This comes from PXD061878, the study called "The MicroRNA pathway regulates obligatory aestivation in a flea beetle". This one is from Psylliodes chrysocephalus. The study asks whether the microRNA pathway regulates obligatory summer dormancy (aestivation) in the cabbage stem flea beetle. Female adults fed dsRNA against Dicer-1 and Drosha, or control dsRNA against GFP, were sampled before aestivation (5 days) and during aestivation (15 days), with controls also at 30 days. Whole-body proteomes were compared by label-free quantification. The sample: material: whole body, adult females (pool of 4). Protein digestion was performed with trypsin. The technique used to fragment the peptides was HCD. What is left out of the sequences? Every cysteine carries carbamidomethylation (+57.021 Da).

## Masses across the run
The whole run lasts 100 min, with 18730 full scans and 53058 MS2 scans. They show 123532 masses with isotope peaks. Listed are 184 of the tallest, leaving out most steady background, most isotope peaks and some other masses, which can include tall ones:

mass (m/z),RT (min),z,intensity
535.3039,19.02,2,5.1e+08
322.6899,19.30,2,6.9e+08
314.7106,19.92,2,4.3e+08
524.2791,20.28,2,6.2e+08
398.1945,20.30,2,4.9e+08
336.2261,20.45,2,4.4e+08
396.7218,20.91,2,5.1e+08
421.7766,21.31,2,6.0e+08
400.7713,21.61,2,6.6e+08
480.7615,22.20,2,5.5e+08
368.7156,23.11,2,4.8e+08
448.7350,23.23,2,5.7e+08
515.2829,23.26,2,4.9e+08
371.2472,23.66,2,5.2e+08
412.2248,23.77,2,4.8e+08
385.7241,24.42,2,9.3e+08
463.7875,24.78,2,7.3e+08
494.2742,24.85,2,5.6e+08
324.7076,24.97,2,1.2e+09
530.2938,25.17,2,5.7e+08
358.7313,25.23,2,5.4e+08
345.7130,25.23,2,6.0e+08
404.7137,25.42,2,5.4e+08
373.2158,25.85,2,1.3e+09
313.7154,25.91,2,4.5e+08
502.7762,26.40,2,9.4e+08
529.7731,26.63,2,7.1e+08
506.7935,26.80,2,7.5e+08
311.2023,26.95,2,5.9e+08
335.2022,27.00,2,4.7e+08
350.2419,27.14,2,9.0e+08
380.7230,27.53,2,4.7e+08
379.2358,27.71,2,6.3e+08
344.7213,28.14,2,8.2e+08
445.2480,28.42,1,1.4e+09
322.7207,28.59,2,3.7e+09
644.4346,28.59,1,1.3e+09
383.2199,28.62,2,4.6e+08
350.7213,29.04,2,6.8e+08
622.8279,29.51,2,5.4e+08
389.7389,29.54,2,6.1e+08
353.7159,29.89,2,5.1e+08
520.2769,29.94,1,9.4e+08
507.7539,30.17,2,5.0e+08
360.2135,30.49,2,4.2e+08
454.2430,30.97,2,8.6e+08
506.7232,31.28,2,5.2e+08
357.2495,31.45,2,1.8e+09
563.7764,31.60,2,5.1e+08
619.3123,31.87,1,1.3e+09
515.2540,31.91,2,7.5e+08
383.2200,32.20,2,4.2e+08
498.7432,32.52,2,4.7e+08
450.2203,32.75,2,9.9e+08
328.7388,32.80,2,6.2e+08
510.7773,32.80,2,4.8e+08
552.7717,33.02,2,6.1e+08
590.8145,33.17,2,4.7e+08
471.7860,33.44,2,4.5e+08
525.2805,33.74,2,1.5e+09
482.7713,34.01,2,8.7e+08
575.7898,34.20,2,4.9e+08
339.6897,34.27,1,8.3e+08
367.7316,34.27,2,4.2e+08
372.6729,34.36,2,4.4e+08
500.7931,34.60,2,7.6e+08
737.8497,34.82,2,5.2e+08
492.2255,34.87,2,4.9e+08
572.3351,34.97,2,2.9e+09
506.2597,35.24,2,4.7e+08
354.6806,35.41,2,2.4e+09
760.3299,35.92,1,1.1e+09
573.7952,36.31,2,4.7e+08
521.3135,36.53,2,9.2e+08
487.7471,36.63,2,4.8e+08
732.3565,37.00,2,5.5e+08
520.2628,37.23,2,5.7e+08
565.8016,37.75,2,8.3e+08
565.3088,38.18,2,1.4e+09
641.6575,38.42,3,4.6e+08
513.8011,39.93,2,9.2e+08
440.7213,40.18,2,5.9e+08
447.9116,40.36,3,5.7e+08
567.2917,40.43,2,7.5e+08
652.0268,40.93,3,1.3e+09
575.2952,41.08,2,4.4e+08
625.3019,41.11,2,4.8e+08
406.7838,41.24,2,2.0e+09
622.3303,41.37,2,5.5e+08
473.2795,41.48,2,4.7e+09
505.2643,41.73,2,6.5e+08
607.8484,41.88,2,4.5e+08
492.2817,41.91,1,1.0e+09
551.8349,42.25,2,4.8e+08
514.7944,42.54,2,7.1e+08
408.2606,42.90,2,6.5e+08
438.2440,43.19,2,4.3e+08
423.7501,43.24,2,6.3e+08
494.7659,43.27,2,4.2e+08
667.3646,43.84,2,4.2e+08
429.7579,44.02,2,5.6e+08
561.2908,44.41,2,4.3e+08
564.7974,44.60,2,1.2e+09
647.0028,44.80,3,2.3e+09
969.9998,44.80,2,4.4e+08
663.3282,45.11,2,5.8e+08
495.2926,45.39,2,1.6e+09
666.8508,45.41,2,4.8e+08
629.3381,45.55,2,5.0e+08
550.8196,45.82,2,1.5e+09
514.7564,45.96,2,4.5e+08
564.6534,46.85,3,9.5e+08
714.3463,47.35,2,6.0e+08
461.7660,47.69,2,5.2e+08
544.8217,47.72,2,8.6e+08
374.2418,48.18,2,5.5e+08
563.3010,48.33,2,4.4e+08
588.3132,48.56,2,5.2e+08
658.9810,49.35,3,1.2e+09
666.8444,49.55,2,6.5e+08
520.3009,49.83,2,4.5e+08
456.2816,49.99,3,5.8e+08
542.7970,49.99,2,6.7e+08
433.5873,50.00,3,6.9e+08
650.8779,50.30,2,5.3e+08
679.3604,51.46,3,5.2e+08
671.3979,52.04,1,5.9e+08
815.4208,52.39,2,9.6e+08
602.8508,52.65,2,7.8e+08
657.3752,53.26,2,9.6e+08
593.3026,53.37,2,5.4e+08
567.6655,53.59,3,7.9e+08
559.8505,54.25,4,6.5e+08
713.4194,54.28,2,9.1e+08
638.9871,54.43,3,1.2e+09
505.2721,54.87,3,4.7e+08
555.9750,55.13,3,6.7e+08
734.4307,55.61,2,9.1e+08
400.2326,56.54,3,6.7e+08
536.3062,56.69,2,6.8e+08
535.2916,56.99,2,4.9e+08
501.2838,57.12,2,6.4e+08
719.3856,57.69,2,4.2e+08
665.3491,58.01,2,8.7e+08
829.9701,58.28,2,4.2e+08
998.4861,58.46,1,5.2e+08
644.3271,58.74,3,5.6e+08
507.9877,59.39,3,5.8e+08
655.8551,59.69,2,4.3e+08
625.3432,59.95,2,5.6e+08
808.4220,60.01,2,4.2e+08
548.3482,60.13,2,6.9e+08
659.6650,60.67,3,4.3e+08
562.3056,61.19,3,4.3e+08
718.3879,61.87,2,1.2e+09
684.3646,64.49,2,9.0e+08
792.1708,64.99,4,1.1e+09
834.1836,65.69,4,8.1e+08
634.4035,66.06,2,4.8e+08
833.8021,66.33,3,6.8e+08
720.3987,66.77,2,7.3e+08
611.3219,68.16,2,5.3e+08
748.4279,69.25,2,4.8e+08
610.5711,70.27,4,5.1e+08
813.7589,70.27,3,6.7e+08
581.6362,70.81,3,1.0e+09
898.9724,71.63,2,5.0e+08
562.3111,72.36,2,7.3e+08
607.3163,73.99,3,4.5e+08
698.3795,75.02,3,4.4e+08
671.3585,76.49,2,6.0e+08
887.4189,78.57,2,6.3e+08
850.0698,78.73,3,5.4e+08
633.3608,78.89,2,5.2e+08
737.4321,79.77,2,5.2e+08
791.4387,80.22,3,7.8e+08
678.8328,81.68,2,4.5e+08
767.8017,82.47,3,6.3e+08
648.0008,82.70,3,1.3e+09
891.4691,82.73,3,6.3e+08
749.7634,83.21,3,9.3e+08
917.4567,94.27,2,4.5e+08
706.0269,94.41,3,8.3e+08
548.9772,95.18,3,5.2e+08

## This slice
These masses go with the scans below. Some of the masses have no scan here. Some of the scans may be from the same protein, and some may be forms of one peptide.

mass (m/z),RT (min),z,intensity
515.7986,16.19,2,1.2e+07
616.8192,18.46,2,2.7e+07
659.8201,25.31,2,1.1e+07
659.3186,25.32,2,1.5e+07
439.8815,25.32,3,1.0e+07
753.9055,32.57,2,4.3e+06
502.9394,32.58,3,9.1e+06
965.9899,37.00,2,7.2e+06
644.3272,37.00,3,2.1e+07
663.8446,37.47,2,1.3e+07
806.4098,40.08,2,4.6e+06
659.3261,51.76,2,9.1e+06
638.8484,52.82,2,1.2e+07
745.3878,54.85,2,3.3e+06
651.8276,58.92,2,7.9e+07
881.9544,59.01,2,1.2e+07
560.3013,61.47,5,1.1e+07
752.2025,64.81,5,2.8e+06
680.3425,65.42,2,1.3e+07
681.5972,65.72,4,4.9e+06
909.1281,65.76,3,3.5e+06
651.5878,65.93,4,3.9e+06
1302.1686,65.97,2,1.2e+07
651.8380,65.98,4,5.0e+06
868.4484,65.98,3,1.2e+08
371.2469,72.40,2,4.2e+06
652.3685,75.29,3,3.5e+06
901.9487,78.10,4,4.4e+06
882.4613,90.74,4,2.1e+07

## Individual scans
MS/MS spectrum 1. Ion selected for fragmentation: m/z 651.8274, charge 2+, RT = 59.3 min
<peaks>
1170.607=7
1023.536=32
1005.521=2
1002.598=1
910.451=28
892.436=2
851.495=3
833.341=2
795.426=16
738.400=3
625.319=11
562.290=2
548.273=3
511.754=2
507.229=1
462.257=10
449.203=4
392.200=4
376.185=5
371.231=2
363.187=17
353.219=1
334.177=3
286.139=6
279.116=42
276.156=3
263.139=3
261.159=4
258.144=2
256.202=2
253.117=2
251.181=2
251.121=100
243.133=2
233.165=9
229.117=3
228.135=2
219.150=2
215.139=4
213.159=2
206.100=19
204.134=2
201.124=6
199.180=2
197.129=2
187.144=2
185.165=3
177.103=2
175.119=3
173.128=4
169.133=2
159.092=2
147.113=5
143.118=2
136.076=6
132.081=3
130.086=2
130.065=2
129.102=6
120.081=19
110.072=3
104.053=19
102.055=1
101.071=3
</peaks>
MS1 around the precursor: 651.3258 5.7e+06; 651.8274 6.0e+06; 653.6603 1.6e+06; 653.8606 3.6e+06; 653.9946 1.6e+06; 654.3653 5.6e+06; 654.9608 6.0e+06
Candidate peptides:
1) MFLDGLYVSEK selected as M+1 (firm)
Matched peaks:
a2 251.12
b2 279.12
y9 1023.54
y8 910.45
imm(M) 104.05
imm(F) 120.08
y3 363.19
y7 795.43
y5 625.32
y4 462.26
int FL-28 233.17
y10 1170.61
int LDG 286.14
int LD-28 201.12
y1-18 129.10
imm(Y) 136.08
y1 147.11
int FLD 376.19
int DGLY 449.20
int FL 261.16
b3 392.20
int YV 263.14
int GLY 334.18
int LD 229.12
y6 738.40
y2 276.16
y9-18 1005.52
y2-18 258.14
y1-17 130.09
y8-18 892.44
imm(E) 102.06
b4 507.23

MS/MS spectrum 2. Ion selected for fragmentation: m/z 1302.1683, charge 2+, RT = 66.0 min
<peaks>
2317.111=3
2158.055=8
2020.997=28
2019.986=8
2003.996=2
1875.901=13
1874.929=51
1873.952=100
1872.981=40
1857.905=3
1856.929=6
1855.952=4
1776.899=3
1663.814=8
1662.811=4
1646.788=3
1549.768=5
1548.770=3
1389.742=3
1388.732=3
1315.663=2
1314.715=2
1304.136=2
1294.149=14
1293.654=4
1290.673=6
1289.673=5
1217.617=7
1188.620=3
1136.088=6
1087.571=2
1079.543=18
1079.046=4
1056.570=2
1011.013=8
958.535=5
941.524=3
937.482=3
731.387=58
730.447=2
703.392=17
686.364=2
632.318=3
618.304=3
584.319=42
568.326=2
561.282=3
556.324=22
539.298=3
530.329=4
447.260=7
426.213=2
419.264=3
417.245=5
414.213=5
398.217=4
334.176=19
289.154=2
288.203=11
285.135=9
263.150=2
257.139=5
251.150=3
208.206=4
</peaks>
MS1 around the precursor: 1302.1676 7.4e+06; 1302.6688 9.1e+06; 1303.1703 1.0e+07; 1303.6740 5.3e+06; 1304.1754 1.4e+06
Candidate peptides:
1) AVYLHFPINCVTTENNSIIEIR (firm)
Matched peaks:
b6 731.39
b5 584.32
a5 556.32
b3 334.18
a6 703.39
y2 288.20
y14+i 1663.81
b4 447.26
y11+i 1290.67
y11 1289.67
y13+i 1549.77
int YLH 414.21
y3 417.25
y8 958.54
parent-17(2+) 1293.65
int LHF 398.22
y14 1662.81
y4 530.33
y18(2+) 1079.05
y10 1188.62
b8 941.52
y12+i 1389.74
y13 1548.77
y12 1388.73
int YLHF 561.28
a4 419.26
y12-17(2+) 686.36
y6 730.45
y9 1087.57

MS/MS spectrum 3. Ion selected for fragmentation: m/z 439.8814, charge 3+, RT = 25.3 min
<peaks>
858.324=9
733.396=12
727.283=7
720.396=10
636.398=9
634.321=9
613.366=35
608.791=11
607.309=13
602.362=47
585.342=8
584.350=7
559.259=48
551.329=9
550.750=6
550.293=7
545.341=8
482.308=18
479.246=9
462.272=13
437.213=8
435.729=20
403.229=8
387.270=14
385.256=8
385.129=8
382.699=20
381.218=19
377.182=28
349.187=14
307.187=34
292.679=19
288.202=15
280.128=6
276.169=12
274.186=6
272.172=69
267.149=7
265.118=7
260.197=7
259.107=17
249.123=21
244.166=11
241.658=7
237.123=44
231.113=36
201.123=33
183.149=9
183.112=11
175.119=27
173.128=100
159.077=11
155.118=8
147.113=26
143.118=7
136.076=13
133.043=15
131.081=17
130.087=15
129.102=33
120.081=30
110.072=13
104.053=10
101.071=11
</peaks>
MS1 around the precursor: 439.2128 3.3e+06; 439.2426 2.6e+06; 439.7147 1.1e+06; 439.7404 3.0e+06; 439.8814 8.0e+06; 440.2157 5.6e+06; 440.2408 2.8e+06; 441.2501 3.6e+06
Candidate peptides:
1) TVCSHVENMLK (firm)
Matched peaks:
a2 173.13
y9(2+) 559.26
y1-18 129.10
b2 201.12
y1 147.11
y7(2+) 435.73
y1-17 130.09
imm(C(cam)) 133.04
imm(H) 110.07
y6 733.40
b2-18 183.11
y10(2+) 608.79
imm(M) 104.05
y8(2+) 479.25
y5 634.32
int CSH 385.13
y2 260.20
y9-17(2+) 550.75

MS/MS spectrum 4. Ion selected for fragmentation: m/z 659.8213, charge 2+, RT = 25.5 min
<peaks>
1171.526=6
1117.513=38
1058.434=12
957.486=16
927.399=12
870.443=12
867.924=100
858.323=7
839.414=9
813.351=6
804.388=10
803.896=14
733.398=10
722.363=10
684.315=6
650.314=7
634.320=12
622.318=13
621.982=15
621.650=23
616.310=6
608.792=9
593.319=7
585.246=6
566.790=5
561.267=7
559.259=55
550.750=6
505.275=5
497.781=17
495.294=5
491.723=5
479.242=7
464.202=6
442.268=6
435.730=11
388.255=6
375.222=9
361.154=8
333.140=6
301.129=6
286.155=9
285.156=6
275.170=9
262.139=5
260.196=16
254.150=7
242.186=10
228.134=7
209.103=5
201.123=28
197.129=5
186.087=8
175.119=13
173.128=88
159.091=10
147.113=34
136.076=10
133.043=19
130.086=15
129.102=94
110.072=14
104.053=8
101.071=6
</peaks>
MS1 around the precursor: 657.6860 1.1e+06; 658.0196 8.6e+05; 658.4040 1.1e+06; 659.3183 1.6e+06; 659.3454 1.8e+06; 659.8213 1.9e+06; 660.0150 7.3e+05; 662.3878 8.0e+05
Candidate peptides:
1) TVCSHVENMLK selected as M+1 (firm)
Matched peaks:
y1-18 129.10
a2 173.13
y9(2+) 559.26
y9 1117.51
y1 147.11
b2 201.12
imm(C(cam)) 133.04
y2 260.20
y8 957.49
y1-17 130.09
imm(H) 110.07
y5 634.32
b8 927.40
b9 1058.43
y7 870.44
y7(2+) 435.73
y2-18 242.19
y6 733.40
y10(2+) 608.79
imm(M) 104.05
b3 361.15
y8(2+) 479.24
parent-18(2+) 650.31
b6 684.32
b5 585.25
y5-18 616.31
y9-17(2+) 550.75
b8(2+) 464.20
b7 813.35
b10 1171.53
y4 505.28

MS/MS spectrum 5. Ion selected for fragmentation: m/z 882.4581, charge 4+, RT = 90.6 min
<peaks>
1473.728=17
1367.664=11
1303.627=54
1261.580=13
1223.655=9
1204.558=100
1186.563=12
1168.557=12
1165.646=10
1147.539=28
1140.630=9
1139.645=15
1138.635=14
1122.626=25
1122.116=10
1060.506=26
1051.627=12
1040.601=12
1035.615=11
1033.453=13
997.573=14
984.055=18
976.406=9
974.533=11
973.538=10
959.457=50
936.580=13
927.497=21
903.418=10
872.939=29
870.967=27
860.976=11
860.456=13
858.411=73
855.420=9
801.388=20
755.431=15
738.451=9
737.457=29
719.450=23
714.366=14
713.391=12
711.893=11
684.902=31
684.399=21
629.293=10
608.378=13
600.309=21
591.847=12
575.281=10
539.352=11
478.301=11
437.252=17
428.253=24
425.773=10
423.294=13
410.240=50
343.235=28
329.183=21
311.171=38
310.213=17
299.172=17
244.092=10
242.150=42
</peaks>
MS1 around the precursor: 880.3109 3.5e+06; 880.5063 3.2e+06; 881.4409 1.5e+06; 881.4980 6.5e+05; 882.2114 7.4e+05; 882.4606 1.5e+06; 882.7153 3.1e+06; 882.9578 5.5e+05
Candidate peptides: no confident match

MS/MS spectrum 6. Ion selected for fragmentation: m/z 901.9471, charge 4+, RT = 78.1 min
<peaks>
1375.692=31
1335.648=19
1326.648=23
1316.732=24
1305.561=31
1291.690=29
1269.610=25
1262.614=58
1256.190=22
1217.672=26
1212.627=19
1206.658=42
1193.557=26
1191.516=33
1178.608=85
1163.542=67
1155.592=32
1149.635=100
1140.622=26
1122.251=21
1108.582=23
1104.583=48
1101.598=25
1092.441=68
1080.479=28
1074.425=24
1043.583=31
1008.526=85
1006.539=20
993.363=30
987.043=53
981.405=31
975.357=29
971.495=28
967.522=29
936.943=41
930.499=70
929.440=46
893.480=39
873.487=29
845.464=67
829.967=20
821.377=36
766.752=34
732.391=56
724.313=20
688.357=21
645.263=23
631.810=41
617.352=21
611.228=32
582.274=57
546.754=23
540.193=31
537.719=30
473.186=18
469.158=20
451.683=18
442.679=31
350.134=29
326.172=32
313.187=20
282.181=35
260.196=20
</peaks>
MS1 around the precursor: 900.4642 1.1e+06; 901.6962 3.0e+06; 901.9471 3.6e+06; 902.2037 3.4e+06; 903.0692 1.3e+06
Candidate peptides:
1) GHDYTASCTVVNPDIINSSGVVVLHYLQSVTTR selected as M+2 (good)
Matched peaks:
y21(2+) 1149.64
y17(2+) 930.50
b10 1092.44
y18(2+) 987.04
y9 1104.58
b17(2+) 929.44
y22(2+) 1206.66
y21(3+) 766.75
b11 1191.52
int PDI 326.17
y19(2+) 1043.58
b12 1305.56
b9 993.36
b10-18(2+) 537.72
y16(2+) 873.49
b9-18 975.36
y8 967.52
b27(3+) 971.50
y10 1217.67
y21-18(2+) 1140.62
b23(2+) 1193.56
b10-18 1074.43
y11 1316.73
b6 645.26
y23(2+) 1256.19
y15(2+) 829.97
int VVN 313.19
b4 473.19

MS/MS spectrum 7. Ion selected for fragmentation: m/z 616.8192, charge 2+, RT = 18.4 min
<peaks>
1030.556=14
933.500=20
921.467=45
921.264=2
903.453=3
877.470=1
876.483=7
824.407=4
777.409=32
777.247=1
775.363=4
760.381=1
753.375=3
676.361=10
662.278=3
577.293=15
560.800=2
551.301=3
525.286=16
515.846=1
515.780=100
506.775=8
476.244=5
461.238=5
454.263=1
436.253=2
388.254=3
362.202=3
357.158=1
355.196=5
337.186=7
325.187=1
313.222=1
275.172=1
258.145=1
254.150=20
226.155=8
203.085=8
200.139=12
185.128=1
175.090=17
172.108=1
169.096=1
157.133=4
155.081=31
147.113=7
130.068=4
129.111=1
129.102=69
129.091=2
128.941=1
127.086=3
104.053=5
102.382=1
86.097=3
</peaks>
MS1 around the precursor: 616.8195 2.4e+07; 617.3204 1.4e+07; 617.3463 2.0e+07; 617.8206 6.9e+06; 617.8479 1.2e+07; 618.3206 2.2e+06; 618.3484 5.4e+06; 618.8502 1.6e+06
Candidate peptides:
1) MAPGVTVTNSQK (firm)
Matched peaks:
y10(2+) 515.78
y1-18 129.10
y7 777.41
int PG 155.08
int PGV 254.15
y9 933.50
a2 175.09
y5 577.29
y10 1030.56
y6 676.36
y10-18(2+) 506.78
b2 203.09
y8 876.48
y1 147.11
int PGVT 355.20
y4 476.24
imm(M) 104.05
int PG-28 127.09
y3 362.20
y11(2+) 551.30
int APGV 325.19
int PGVTV 454.26
int AP 169.10
y7-17 760.38
b4 357.16
y2-17 258.15
y2 275.17
Further peaks fit a co-eluting peptide: LAKPASYDQIK, charge 2, m/z 617.35; its peaks: b2 185.13, b3 313.22, y3 388.25, y6 753.38, y8 921.47

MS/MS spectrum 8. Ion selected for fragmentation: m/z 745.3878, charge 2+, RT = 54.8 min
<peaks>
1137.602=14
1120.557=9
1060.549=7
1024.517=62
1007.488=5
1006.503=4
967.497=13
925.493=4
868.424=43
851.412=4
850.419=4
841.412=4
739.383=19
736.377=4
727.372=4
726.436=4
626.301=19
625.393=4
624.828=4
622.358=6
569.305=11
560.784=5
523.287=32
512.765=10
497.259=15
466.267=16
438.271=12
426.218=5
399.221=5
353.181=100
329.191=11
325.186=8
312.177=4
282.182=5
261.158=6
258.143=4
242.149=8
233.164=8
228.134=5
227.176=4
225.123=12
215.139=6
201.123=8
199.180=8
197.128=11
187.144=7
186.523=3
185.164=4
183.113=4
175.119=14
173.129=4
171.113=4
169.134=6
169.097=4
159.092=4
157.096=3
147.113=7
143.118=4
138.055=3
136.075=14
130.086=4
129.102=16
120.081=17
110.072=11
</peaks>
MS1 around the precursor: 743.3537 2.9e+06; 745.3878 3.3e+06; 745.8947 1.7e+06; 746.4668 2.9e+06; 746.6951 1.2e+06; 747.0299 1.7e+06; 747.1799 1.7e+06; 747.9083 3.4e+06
Candidate peptides:
1) [-17.0265]-QLQIGVELEANHR (good)
Matched peaks:
b3 353.18
y9 1024.52
y7 868.42
b5 523.29
y6 739.38
y5 626.30
int GV-28 129.10
b4 466.27
y4 497.26
y1 175.12
y10 1137.60
y8 967.50
b2 225.12
a4 438.27
imm(H) 110.07
a2 197.13
y10(2+) 569.31
y9(2+) 512.77
int LQ 242.15
a3 325.19
b6 622.36
y3 426.22
int IGVE 399.22
y10-17(2+) 560.78
y9-17 1007.49
y2 312.18
int IG 171.11
int IG-28 143.12
y7-17 851.41
y7-18 850.42
y11-17(2+) 624.83
y9-18 1006.50
int GV 157.10

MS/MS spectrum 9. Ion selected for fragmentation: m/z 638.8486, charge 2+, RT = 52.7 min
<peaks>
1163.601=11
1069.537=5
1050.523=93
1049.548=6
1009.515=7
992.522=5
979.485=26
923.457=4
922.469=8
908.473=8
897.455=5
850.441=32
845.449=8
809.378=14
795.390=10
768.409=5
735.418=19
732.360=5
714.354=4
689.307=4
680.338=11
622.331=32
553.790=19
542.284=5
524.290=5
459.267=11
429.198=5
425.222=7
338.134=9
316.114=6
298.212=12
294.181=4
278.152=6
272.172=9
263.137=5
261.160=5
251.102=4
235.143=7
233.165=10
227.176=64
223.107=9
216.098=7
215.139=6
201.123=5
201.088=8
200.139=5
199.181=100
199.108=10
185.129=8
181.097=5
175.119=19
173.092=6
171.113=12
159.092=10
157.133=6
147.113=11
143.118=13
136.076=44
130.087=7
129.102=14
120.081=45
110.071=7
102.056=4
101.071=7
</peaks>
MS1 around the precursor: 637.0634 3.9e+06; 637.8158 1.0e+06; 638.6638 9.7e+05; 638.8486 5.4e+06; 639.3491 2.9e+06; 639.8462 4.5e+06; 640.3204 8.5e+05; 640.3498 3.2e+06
Candidate peptides:
1) ILAEDIYNAVR (firm)
Matched peaks:
a2 199.18
y9 1050.52
b2 227.18
imm(Y) 136.08
y5 622.33
y7 850.44
y8 979.49
y6 735.42
y1 175.12
int AV-28 143.12
int AV 171.11
b3 298.21
y10 1163.60
y4 459.27
int LA 185.13
int AE 201.09
int AED 316.11
int LA-28 157.13
int AE-28 173.09
int LAED 429.20
b5 542.28
imm(E) 102.06

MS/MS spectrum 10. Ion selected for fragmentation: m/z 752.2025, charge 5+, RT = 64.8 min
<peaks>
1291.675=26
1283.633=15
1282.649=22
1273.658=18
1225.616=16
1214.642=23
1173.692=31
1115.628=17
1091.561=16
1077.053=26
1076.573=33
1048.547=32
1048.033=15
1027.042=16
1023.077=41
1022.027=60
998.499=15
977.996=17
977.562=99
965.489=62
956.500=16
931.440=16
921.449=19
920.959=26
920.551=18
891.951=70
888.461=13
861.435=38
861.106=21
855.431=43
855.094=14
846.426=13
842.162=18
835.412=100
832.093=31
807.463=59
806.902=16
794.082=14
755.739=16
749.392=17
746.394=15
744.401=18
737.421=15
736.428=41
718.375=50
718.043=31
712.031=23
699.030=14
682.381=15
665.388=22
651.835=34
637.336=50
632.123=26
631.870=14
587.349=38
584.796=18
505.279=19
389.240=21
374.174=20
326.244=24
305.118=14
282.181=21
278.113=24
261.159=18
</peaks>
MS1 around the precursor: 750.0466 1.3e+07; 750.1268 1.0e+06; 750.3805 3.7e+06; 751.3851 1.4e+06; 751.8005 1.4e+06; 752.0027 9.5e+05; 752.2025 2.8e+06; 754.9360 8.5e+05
Candidate peptides:
1) LKENGYLHEQATKPDTLGVGINDSPVGLAAYILEK selected as M+3 (fair)
2) LKEN[+0.9840]GYLHEQATKPDTLGVGINDSPVGLAAYILEK selected as M+2 (speculative)
A deamidated peptide is hard to tell from a heavier isotope of the unmodified one.
Matched peaks, taking the likeliest candidate:
y9 977.56
y7 807.46
b20(3+)+i 718.38
y6 736.43
y11(2+) 587.35
b24(3+)+i 861.44
b20(2+) 1076.57
b23(3+) 832.09
b20(3+) 718.04
y11 1173.69
y5 665.39
b24-17(2+) 1282.65
b24(3+) 861.11
y3 389.24
y8 920.55
b21(3+) 755.74
b18(2+) 998.50
b11 1283.63
b19(2+) 1048.03
b19(3+) 699.03

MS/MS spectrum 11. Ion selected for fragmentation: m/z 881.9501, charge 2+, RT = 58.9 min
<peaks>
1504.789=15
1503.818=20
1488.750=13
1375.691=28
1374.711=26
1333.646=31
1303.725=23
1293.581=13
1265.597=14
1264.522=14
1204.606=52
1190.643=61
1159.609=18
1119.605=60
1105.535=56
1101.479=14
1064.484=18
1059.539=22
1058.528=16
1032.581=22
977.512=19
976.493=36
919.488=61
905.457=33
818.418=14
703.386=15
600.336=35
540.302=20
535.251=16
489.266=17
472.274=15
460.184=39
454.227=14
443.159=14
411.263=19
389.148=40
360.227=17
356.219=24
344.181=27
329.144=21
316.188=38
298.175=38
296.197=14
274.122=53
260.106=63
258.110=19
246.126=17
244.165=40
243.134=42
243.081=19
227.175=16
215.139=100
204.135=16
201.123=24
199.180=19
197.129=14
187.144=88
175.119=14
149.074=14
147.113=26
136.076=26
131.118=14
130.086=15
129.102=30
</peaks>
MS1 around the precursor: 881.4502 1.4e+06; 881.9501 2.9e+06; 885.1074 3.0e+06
Candidate peptides:
1) MQEALASIGYQVDLPK (good)
Matched peaks:
b2 260.11
y8 919.49
y11 1190.64
y10 1119.61
b3 389.15
y2 244.17
b4 460.18
y1-18 129.10
y1 147.11
imm(Y) 136.08
y12 1303.73
y9 1032.58
int QEA 329.14
y14 1503.82
b2-17 243.08
y1-17 130.09
y4 472.27
b4-17 443.16

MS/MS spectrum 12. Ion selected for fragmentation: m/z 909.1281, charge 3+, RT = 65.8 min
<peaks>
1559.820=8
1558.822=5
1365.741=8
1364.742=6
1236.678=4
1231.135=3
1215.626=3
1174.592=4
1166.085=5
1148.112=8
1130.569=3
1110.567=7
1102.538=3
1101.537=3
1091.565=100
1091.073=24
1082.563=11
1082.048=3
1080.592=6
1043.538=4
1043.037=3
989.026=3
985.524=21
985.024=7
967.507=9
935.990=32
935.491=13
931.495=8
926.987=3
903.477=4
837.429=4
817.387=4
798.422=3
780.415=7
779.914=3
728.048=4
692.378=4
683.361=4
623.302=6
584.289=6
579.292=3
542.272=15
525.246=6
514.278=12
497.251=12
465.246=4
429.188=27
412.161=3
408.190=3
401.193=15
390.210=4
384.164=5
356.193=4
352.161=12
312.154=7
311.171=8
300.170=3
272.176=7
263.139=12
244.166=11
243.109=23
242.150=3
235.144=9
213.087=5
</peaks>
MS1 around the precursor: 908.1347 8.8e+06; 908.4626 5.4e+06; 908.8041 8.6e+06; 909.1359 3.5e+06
Candidate peptides:
1) DVHINLIQLNDYEGGHFAAMQLPK selected as M+2 (tentative)
Matched peaks:
b3 352.16
y2 244.17
b6 692.38
b4 465.25
b5 579.29

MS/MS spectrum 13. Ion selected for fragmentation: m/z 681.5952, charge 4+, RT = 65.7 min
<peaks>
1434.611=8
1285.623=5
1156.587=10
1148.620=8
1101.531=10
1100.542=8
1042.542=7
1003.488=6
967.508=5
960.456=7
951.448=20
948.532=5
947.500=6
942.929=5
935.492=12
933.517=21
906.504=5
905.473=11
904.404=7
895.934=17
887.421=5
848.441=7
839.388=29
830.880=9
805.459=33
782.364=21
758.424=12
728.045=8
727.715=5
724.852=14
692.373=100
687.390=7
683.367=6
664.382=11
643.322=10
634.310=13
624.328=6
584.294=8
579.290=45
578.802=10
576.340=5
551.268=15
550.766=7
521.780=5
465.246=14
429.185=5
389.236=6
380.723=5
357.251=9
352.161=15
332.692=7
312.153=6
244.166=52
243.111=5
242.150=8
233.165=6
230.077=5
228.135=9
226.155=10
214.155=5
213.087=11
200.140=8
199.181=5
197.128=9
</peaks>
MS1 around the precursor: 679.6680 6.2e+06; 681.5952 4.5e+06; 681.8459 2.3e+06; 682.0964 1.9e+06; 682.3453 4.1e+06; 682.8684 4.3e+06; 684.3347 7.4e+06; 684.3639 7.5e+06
Candidate peptides:
1) DVHINLIQLNDYEGGHFAAMQLPK (firm)
Matched peaks:
b6 692.37
y2 244.17
b5 579.29
b7 805.46
y15(2+) 839.39
b8 933.52
y14(2+) 782.36
y17-17(2+) 951.45
y16(2+) 895.93
b3 352.16
y13(2+) 724.85
b4 465.25
y12-18(2+) 634.31
y7 758.42
a6 664.38
y11 1156.59
y12(2+) 643.32
y11(2+) 578.80
y2-18 226.16
y3 357.25
int IN 228.14
y15-17(2+) 830.88
int IQ 242.15
int IN-28 200.14
y6 687.39
y9 1042.54
int IQ-28 214.16
int ND 230.08
y9(2+) 521.78
y16-17(2+) 887.42

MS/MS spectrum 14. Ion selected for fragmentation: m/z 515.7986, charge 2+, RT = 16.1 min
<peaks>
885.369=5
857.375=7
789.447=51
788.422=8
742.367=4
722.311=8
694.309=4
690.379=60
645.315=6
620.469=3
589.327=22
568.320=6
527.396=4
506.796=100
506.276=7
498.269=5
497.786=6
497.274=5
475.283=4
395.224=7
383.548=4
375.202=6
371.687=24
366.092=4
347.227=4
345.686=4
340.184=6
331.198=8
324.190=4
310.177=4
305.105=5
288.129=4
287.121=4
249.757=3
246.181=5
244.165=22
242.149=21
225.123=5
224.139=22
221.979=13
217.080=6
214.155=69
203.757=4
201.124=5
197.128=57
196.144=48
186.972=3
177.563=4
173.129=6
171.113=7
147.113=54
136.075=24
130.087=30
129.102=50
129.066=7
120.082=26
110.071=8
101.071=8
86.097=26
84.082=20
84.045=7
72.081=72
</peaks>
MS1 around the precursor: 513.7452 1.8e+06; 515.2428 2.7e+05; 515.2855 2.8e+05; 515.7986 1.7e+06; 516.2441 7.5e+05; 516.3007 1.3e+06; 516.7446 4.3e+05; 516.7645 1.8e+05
Candidate peptides:
1) QIVTNQTVK (firm)
Matched peaks:
parent-18(2+) 506.80
imm(V) 72.08
a2 214.16
y6 690.38
y1 147.11
y7 789.45
y1-18 129.10
y1-17 130.09
imm(L/I) 86.10
y5 589.33
b2-18 224.14
b2 242.15
imm(K-17) 84.08
a1 101.07
y7(2+) 395.22
imm(Q-17) 84.05
int VT-28 173.13
y2 246.18
int VT 201.12
b2-17 225.12
y4 475.28
b3-17 324.19
y6(2+) 345.69
y3 347.23

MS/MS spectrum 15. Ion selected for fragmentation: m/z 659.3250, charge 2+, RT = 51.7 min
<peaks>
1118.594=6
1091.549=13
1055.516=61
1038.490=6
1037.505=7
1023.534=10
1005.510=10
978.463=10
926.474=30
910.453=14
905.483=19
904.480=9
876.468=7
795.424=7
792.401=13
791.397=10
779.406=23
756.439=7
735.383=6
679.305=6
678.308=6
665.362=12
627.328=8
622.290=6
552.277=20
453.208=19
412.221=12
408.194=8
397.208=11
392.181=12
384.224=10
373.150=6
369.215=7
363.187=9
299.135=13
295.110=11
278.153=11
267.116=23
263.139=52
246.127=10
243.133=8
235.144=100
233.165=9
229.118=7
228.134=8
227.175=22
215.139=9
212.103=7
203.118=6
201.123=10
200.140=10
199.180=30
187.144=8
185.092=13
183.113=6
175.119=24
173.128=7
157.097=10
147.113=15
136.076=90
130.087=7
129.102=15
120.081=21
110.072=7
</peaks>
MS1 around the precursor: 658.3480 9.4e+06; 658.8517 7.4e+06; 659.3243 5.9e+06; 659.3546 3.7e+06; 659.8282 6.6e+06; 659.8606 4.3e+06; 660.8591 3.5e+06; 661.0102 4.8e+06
Candidate peptides:
1) M[+15.9949]FLDGLYVSEK (firm)
Matched peaks:
imm(Y) 136.08
a2 267.12
imm(F) 120.08
y1-18 129.10
y1 147.11
y8 910.45
b2 295.11
y9 1023.53
y3 363.19
b3 408.19
parent-64(2+) 627.33
y1-17 130.09
y7 795.42
Further peaks fit a co-eluting peptide: SPNIILADVDMK, charge 2, m/z 658.35; its peaks: b2 185.09, y2 278.15, b3 299.14, b4 412.22, y6 678.31, y7 791.40, y8 904.48

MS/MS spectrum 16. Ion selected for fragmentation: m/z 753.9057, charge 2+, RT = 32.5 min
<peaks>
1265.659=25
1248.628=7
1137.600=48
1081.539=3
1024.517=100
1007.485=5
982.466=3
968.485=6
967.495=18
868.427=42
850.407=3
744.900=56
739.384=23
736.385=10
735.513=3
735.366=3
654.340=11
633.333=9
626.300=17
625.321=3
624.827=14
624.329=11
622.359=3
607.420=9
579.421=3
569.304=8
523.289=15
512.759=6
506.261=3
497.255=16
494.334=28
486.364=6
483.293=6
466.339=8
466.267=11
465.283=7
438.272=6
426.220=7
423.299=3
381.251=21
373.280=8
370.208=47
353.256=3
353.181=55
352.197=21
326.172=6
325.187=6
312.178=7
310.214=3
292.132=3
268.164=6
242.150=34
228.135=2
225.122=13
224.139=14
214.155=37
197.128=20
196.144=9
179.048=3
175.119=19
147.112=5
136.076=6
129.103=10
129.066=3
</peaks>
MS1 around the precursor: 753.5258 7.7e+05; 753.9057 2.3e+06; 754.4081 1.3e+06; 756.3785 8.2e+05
Compared with scan 8, this peptide measures about 17.04 Da heavier. The peaks in common include that scan's y5, y6, y7, y8, y9, y9(2+), y10 and y10(2+). Shifted by that mass: scan 8's b3 to 370.21, b4 to 483.29.
Candidate peptides:
1) QLQIGVELEANHR (firm)
Matched peaks:
y9 1024.52
parent-18(2+) 744.90
b3-17 353.18
y10 1137.60
b3 370.21
y7 868.43
a2 214.16
b2 242.15
y11 1265.66
y6 739.38
b3-18 352.20
y1 175.12
y8 967.50
y5 626.30
y4 497.26
b5-17 523.29
b2-18 224.14
y11-18(2+)+i 624.83
b2-17 225.12
b4-17 466.27
y11-18(2+) 624.33
y11(2+) 633.33
y10(2+) 569.30
y2 312.18
y3 426.22
y11-17 1248.63
b4-18 465.28
y9(2+) 512.76
b4 483.29
y9-17 1007.49
b6-17 622.36

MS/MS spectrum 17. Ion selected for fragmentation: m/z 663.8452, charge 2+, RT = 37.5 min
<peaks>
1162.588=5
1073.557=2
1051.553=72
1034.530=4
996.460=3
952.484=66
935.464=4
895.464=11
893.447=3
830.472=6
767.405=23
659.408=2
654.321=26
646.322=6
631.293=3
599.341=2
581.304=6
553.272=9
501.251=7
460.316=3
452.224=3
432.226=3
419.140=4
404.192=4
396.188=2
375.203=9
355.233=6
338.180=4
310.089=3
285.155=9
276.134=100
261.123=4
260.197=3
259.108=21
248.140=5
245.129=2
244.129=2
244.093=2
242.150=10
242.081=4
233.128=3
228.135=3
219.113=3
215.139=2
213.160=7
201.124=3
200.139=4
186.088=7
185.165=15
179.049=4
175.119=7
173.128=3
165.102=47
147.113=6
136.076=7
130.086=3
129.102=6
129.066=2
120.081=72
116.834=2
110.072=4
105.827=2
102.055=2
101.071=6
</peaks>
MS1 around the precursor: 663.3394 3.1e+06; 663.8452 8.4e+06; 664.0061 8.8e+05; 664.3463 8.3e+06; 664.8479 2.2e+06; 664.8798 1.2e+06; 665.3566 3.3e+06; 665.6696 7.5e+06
Candidate peptides:
1) FQVGQLTTNYR (firm)
Matched peaks:
b2 276.13
y9 1051.55
imm(F) 120.08
y8 952.48
y5 654.32
y6 767.41
b2-17 259.11
y7 895.46
int QL 242.15
y4 553.27
b3 375.20
int QVG 285.16
imm(Y) 136.08
y1 175.12
int GQ 186.09
y10-18(2+) 581.30
imm(Q) 101.07
y10-17 1162.59
a2 248.14
y9-17 1034.53
y2 338.18
y8-17 935.46
int QV-28 200.14
y3 452.22
b4 432.23
int QV 228.14
int LT 215.14

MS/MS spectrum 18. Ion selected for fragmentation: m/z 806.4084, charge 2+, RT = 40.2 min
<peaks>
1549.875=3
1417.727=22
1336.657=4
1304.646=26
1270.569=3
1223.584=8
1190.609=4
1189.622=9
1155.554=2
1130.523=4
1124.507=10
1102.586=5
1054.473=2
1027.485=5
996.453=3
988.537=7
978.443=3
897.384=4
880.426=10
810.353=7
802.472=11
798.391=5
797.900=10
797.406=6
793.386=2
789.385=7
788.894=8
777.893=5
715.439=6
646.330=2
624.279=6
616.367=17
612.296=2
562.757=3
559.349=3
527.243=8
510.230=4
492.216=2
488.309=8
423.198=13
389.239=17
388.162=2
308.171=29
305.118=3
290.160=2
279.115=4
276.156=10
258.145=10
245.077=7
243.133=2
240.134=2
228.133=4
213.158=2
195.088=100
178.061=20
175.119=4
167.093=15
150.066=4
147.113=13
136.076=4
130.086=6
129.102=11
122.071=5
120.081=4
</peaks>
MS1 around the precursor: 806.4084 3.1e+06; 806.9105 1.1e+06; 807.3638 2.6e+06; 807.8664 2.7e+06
Candidate peptides:
1) GHIDSNWSVGAVLEK (firm)
Matched peaks:
b2 195.09
b3 308.17
y12 1304.65
y13 1417.73
y6 616.37
y3 389.24
a2 167.09
y1 147.11
b4 423.20
y8 802.47
y1-18 129.10
y2-18 258.15
y2 276.16
b11 1124.51
parent-17(2+) 797.90
y11 1189.62
b10(2+) 527.24
y4 488.31
b12 1223.58
y9 988.54
b7 810.35
parent-18(2+) 797.41
y1-17 130.09
y7 715.44
b6 624.28
y10 1102.59
y14(2+) 777.89
b8 897.38
int VGA 228.13
b5 510.23
b13 1336.66
b9-18 978.44
y5 559.35
b11(2+) 562.76
b9 996.45
int VL 213.16
b3-18 290.16
b5-18 492.22
b12(2+) 612.30
int LE 243.13
int SNW 388.16

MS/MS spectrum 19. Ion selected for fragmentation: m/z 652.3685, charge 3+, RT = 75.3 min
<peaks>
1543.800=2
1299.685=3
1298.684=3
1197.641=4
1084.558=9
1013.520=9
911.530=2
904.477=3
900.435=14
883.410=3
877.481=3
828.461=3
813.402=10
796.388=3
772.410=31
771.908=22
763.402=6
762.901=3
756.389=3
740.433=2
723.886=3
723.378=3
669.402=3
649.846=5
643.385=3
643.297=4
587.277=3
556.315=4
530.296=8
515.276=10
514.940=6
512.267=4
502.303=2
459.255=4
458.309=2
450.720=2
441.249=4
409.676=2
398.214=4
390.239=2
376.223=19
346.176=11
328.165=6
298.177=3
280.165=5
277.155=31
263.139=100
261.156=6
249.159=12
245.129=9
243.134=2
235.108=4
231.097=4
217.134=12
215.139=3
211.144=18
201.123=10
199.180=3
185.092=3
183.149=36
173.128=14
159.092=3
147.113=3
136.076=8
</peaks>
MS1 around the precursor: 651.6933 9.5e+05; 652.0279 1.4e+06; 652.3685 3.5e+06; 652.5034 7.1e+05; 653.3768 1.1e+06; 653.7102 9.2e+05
Candidate peptides:
1) LSPLPFTLALSGLMNHNK selected as M+2 (good)
Matched peaks:
y14(2+)+i 772.41
y14(2+) 771.91
y8 900.44
a2 173.13
int PFT 346.18
b2 201.12
y7 813.40
y10 1084.56
y9 1013.52
int PFTLA 530.30
int PFT-18 328.17
y14-17(2+) 763.40
y2 261.16
b3-18 280.17
y12(2+) 649.85
y5 643.30
y3 398.21
int PLPFT 556.32
y11 1197.64
y12+i 1299.69
int PLPFTL 669.40
y14-18(2+) 762.90
y12 1298.68
b3 298.18
int PFTLAL 643.39
y8-17 883.41
y13(2+)+i 723.89
y13(2+) 723.38
y6 756.39
y1 147.11
y8(2+) 450.72

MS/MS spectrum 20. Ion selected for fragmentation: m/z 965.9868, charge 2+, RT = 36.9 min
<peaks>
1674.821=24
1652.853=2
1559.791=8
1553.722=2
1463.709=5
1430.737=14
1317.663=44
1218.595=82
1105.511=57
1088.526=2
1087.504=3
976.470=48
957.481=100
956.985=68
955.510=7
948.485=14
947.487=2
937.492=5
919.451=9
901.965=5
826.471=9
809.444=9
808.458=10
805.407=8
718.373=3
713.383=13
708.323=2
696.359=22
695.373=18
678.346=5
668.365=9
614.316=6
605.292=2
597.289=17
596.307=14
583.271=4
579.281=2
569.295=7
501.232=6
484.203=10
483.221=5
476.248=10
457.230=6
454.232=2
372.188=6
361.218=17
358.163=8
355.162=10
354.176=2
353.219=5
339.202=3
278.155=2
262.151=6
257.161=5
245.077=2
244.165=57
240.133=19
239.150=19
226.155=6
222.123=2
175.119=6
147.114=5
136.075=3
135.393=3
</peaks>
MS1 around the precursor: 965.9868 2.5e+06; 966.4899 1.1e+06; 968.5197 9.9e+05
Candidate peptides:
1) QKDELVIEGNSLEDVSR (firm)
Matched peaks:
parent-17(2+) 957.48
y11 1218.60
parent-18(2+) 956.99
y10 1105.51
y9 976.47
y12 1317.66
y15 1674.82
b6-17 696.36
b2-17 240.13
b2-18 239.15
b6-18 695.37
y3 361.22
b5-17 597.29
b5-18 596.31
y13 1430.74
b6 713.38
b4-17 484.20
y4 476.25
b7-18 808.46
b3-17 355.16
b7 826.47
b7-17 809.44
y8 919.45
int DEL 358.16
y14 1559.79
y7 805.41
b8 955.51
b5 614.32
y1 175.12
b3 372.19
b4 501.23
int DELV 457.23
y2 262.15
b4-18 483.22
b8-18 937.49
b2 257.16
y16(2+) 901.97
y10-18 1087.50
y6 718.37
y5 605.29
b3-18 354.18
int DE 245.08
b14-17 1553.72

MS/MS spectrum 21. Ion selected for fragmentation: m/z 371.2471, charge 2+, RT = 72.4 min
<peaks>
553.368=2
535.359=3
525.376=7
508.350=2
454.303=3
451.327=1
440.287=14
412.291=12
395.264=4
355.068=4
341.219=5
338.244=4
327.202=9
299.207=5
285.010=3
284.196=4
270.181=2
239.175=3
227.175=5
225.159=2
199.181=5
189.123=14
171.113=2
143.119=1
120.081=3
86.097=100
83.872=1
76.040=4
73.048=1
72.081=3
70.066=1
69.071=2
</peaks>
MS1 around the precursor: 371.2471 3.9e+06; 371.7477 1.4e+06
Candidate peptides:
1) LGVGILIG (fair)
2) LGVGIILG (speculative)
The I/L forms fit the peaks equally well.
Matched peaks, taking the likeliest candidate:
imm(L/I) 86.10
b5 440.29
y2 189.12
a5 412.29
b4 327.20
a6 525.38
int IL-28 199.18
a4 299.21
int IL 227.18
y3-18 284.20
y1 76.04
b6-18 535.36
imm(V) 72.08
b3 270.18
b2 171.11
b6 553.37
a2 143.12

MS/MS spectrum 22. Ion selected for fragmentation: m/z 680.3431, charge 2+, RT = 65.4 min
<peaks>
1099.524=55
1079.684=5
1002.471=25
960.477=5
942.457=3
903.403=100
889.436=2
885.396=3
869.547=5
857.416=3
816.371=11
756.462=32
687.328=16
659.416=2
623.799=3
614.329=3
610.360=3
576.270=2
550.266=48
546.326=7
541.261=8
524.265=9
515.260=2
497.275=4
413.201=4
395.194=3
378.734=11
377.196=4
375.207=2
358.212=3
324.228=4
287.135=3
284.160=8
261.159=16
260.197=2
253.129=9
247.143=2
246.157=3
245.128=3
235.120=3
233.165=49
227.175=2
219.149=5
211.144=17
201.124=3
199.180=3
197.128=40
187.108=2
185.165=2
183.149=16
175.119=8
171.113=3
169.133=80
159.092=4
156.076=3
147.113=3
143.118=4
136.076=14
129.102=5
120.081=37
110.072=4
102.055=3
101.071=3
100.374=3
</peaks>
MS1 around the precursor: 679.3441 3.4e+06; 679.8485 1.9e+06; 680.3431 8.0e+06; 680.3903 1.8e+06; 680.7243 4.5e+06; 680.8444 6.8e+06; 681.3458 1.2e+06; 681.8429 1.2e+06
Candidate peptides:
1) LFPVSEYFMAR (firm)
Matched peaks:
y7 903.40
int PV-28 169.13
y9 1099.52
a2 233.17
y9(2+) 550.27
int PV 197.13
imm(F) 120.08
y8 1002.47
y5 687.33
b2 261.16
imm(Y) 136.08
y6 816.37
y4 524.27
y1 175.12
y9-18(2+) 541.26
int PVS 284.16
int PVSE 413.20
y3 377.20
imm(E) 102.06
y2 246.16
y10(2+) 623.80
b3 358.21
int FP 245.13
y7-18 885.40
int VS 187.11
int PVSEY 576.27

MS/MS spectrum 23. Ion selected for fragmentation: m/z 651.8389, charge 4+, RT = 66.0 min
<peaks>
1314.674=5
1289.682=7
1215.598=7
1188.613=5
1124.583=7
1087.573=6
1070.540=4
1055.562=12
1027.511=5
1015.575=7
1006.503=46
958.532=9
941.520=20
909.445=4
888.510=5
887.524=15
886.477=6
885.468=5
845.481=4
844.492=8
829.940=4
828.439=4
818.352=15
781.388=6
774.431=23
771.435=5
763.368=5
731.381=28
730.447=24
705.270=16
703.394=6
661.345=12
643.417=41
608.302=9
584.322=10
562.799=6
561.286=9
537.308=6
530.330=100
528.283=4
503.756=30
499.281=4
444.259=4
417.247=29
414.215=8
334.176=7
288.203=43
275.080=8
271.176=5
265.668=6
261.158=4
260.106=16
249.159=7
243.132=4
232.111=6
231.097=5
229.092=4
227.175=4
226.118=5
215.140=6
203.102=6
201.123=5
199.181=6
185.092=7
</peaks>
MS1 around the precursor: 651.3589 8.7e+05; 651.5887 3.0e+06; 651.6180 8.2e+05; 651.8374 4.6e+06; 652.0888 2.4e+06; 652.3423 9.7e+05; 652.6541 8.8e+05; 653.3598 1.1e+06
Candidate peptides:
1) AVYLHFPINCVTTENNSIIEIR selected as M+1 (firm)
Matched peaks:
y4 530.33
y2 288.20
y5 643.42
y3 417.25
b6 731.38
y6 730.45
b8 941.52
int CV 260.11
b9 1055.56
b5 584.32
b10(2+) 608.30
y8 958.53
y7 844.49
int NC 275.08
int YLH 414.22
y11 1289.68
int TT-18 185.09
b10 1215.60
b3 334.18
int CV-28 232.11
a6 703.39
int TT 203.10
int II-28 199.18
int IE-28 215.14
y4(2+) 265.67
y9 1087.57
b11 1314.67
int TE 231.10
int VT 201.12
y10 1188.61
y2-17 271.18
y9-17 1070.54
int NN 229.09
b7 828.44
int II 227.18
b9(2+) 528.28
int IE 243.13

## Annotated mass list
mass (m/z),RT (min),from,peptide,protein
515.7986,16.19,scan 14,QIVTNQTVK,Large ribosomal subunit protein uL6 (A0A9P0CHS1)
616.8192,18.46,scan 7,MAPGVTVTNSQK,Large ribosomal subunit protein uL6 (A0A9P0CHS1)
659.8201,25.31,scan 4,TVCSHVENMLK selected as M+1,Large ribosomal subunit protein uL6 (A0A9P0CHS1)
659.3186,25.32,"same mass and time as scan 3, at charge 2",TVCSHVENMLK,Large ribosomal subunit protein uL6 (A0A9P0CHS1)
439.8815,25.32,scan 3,TVCSHVENMLK,Large ribosomal subunit protein uL6 (A0A9P0CHS1)
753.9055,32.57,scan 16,QLQIGVELEANHR,Uncharacterized protein (A0A9P0CTA2)
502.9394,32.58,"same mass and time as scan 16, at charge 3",QLQIGVELEANHR,Uncharacterized protein (A0A9P0CTA2)
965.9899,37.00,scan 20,QKDELVIEGNSLEDVSR,Large ribosomal subunit protein uL6 (A0A9P0CHS1)
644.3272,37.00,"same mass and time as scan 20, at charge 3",QKDELVIEGNSLEDVSR,Large ribosomal subunit protein uL6 (A0A9P0CHS1)
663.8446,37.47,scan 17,FQVGQLTTNYR,Uncharacterized protein (A0A9P0CTA2)
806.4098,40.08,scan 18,GHIDSNWSVGAVLEK,Uncharacterized protein (A0A9P0CTA2)
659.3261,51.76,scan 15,M[+15.9949]FLDGLYVSEK,Large ribosomal subunit protein uL6 (A0A9P0CHS1)
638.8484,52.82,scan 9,ILAEDIYNAVR,microsomal epoxide hydrolase (A0A9P0GHE1)
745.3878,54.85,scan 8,[-17.0265]-QLQIGVELEANHR,Uncharacterized protein (A0A9P0CTA2)
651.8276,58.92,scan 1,MFLDGLYVSEK selected as M+1,Large ribosomal subunit protein uL6 (A0A9P0CHS1)
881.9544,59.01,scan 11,MQEALASIGYQVDLPK,Uncharacterized protein (A0A9P0CTA2)
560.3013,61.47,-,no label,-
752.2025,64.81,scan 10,LKENGYLHEQATKPDTLGVGINDSPVGLAAYILEK selected as M+3 (uncertain),microsomal epoxide hydrolase (A0A9P0GHE1)
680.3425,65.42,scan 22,LFPVSEYFMAR,microsomal epoxide hydrolase (A0A9P0GHE1)
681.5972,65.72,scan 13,DVHINLIQLNDYEGGHFAAMQLPK,microsomal epoxide hydrolase (A0A9P0GHE1)
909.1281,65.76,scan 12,DVHINLIQLNDYEGGHFAAMQLPK selected as M+2 (uncertain),"microsomal epoxide hydrolase (A0A9P0GHE1), if the peptide is right"
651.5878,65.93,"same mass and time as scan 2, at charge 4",AVYLHFPINCVTTENNSIIEIR,Large ribosomal subunit protein uL6 (A0A9P0CHS1)
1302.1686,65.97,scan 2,AVYLHFPINCVTTENNSIIEIR,Large ribosomal subunit protein uL6 (A0A9P0CHS1)
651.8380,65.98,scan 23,AVYLHFPINCVTTENNSIIEIR selected as M+1,Large ribosomal subunit protein uL6 (A0A9P0CHS1)
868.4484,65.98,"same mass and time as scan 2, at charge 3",AVYLHFPINCVTTENNSIIEIR,Large ribosomal subunit protein uL6 (A0A9P0CHS1)
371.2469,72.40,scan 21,LGVGILIG (I or L uncertain),Uncharacterized protein (A0A9P0CTA2)
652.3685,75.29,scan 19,LSPLPFTLALSGLMNHNK selected as M+2,Uncharacterized protein (A0A9P0CTA2)
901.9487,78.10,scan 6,GHDYTASCTVVNPDIINSSGVVVLHYLQSVTTR selected as M+2,Uncharacterized protein (A0A9P0CTA2)
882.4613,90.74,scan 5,no label,-

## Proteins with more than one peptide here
- Scans 1, 2, 3, 4, 7, 14, 15, 20 and 23: 6 peptides of Large ribosomal subunit protein uL6 (PSYICH_LOCUS4786, A0A9P0CHS1). These scans cover residues 3-11, 70-80, 92-113, 126-154 and 172-182 of its 188 residues.
- Scans 6, 8, 11, 16, 17, 18, 19 and 21: 7 peptides of Uncharacterized protein (PSYICH_LOCUS6138, A0A9P0CTA2). These scans cover residues 139-182, 238-266, 273-287, 289-306 and 311-318 of its 318 residues.
- Scans 9, 10, 13 and 22: 4 peptides of microsomal epoxide hydrolase (PSYICH_LOCUS11403, A0A9P0GHE1). These scans cover residues 283-328 and 414-448 of its 457 residues. Scan 12 may belong here too.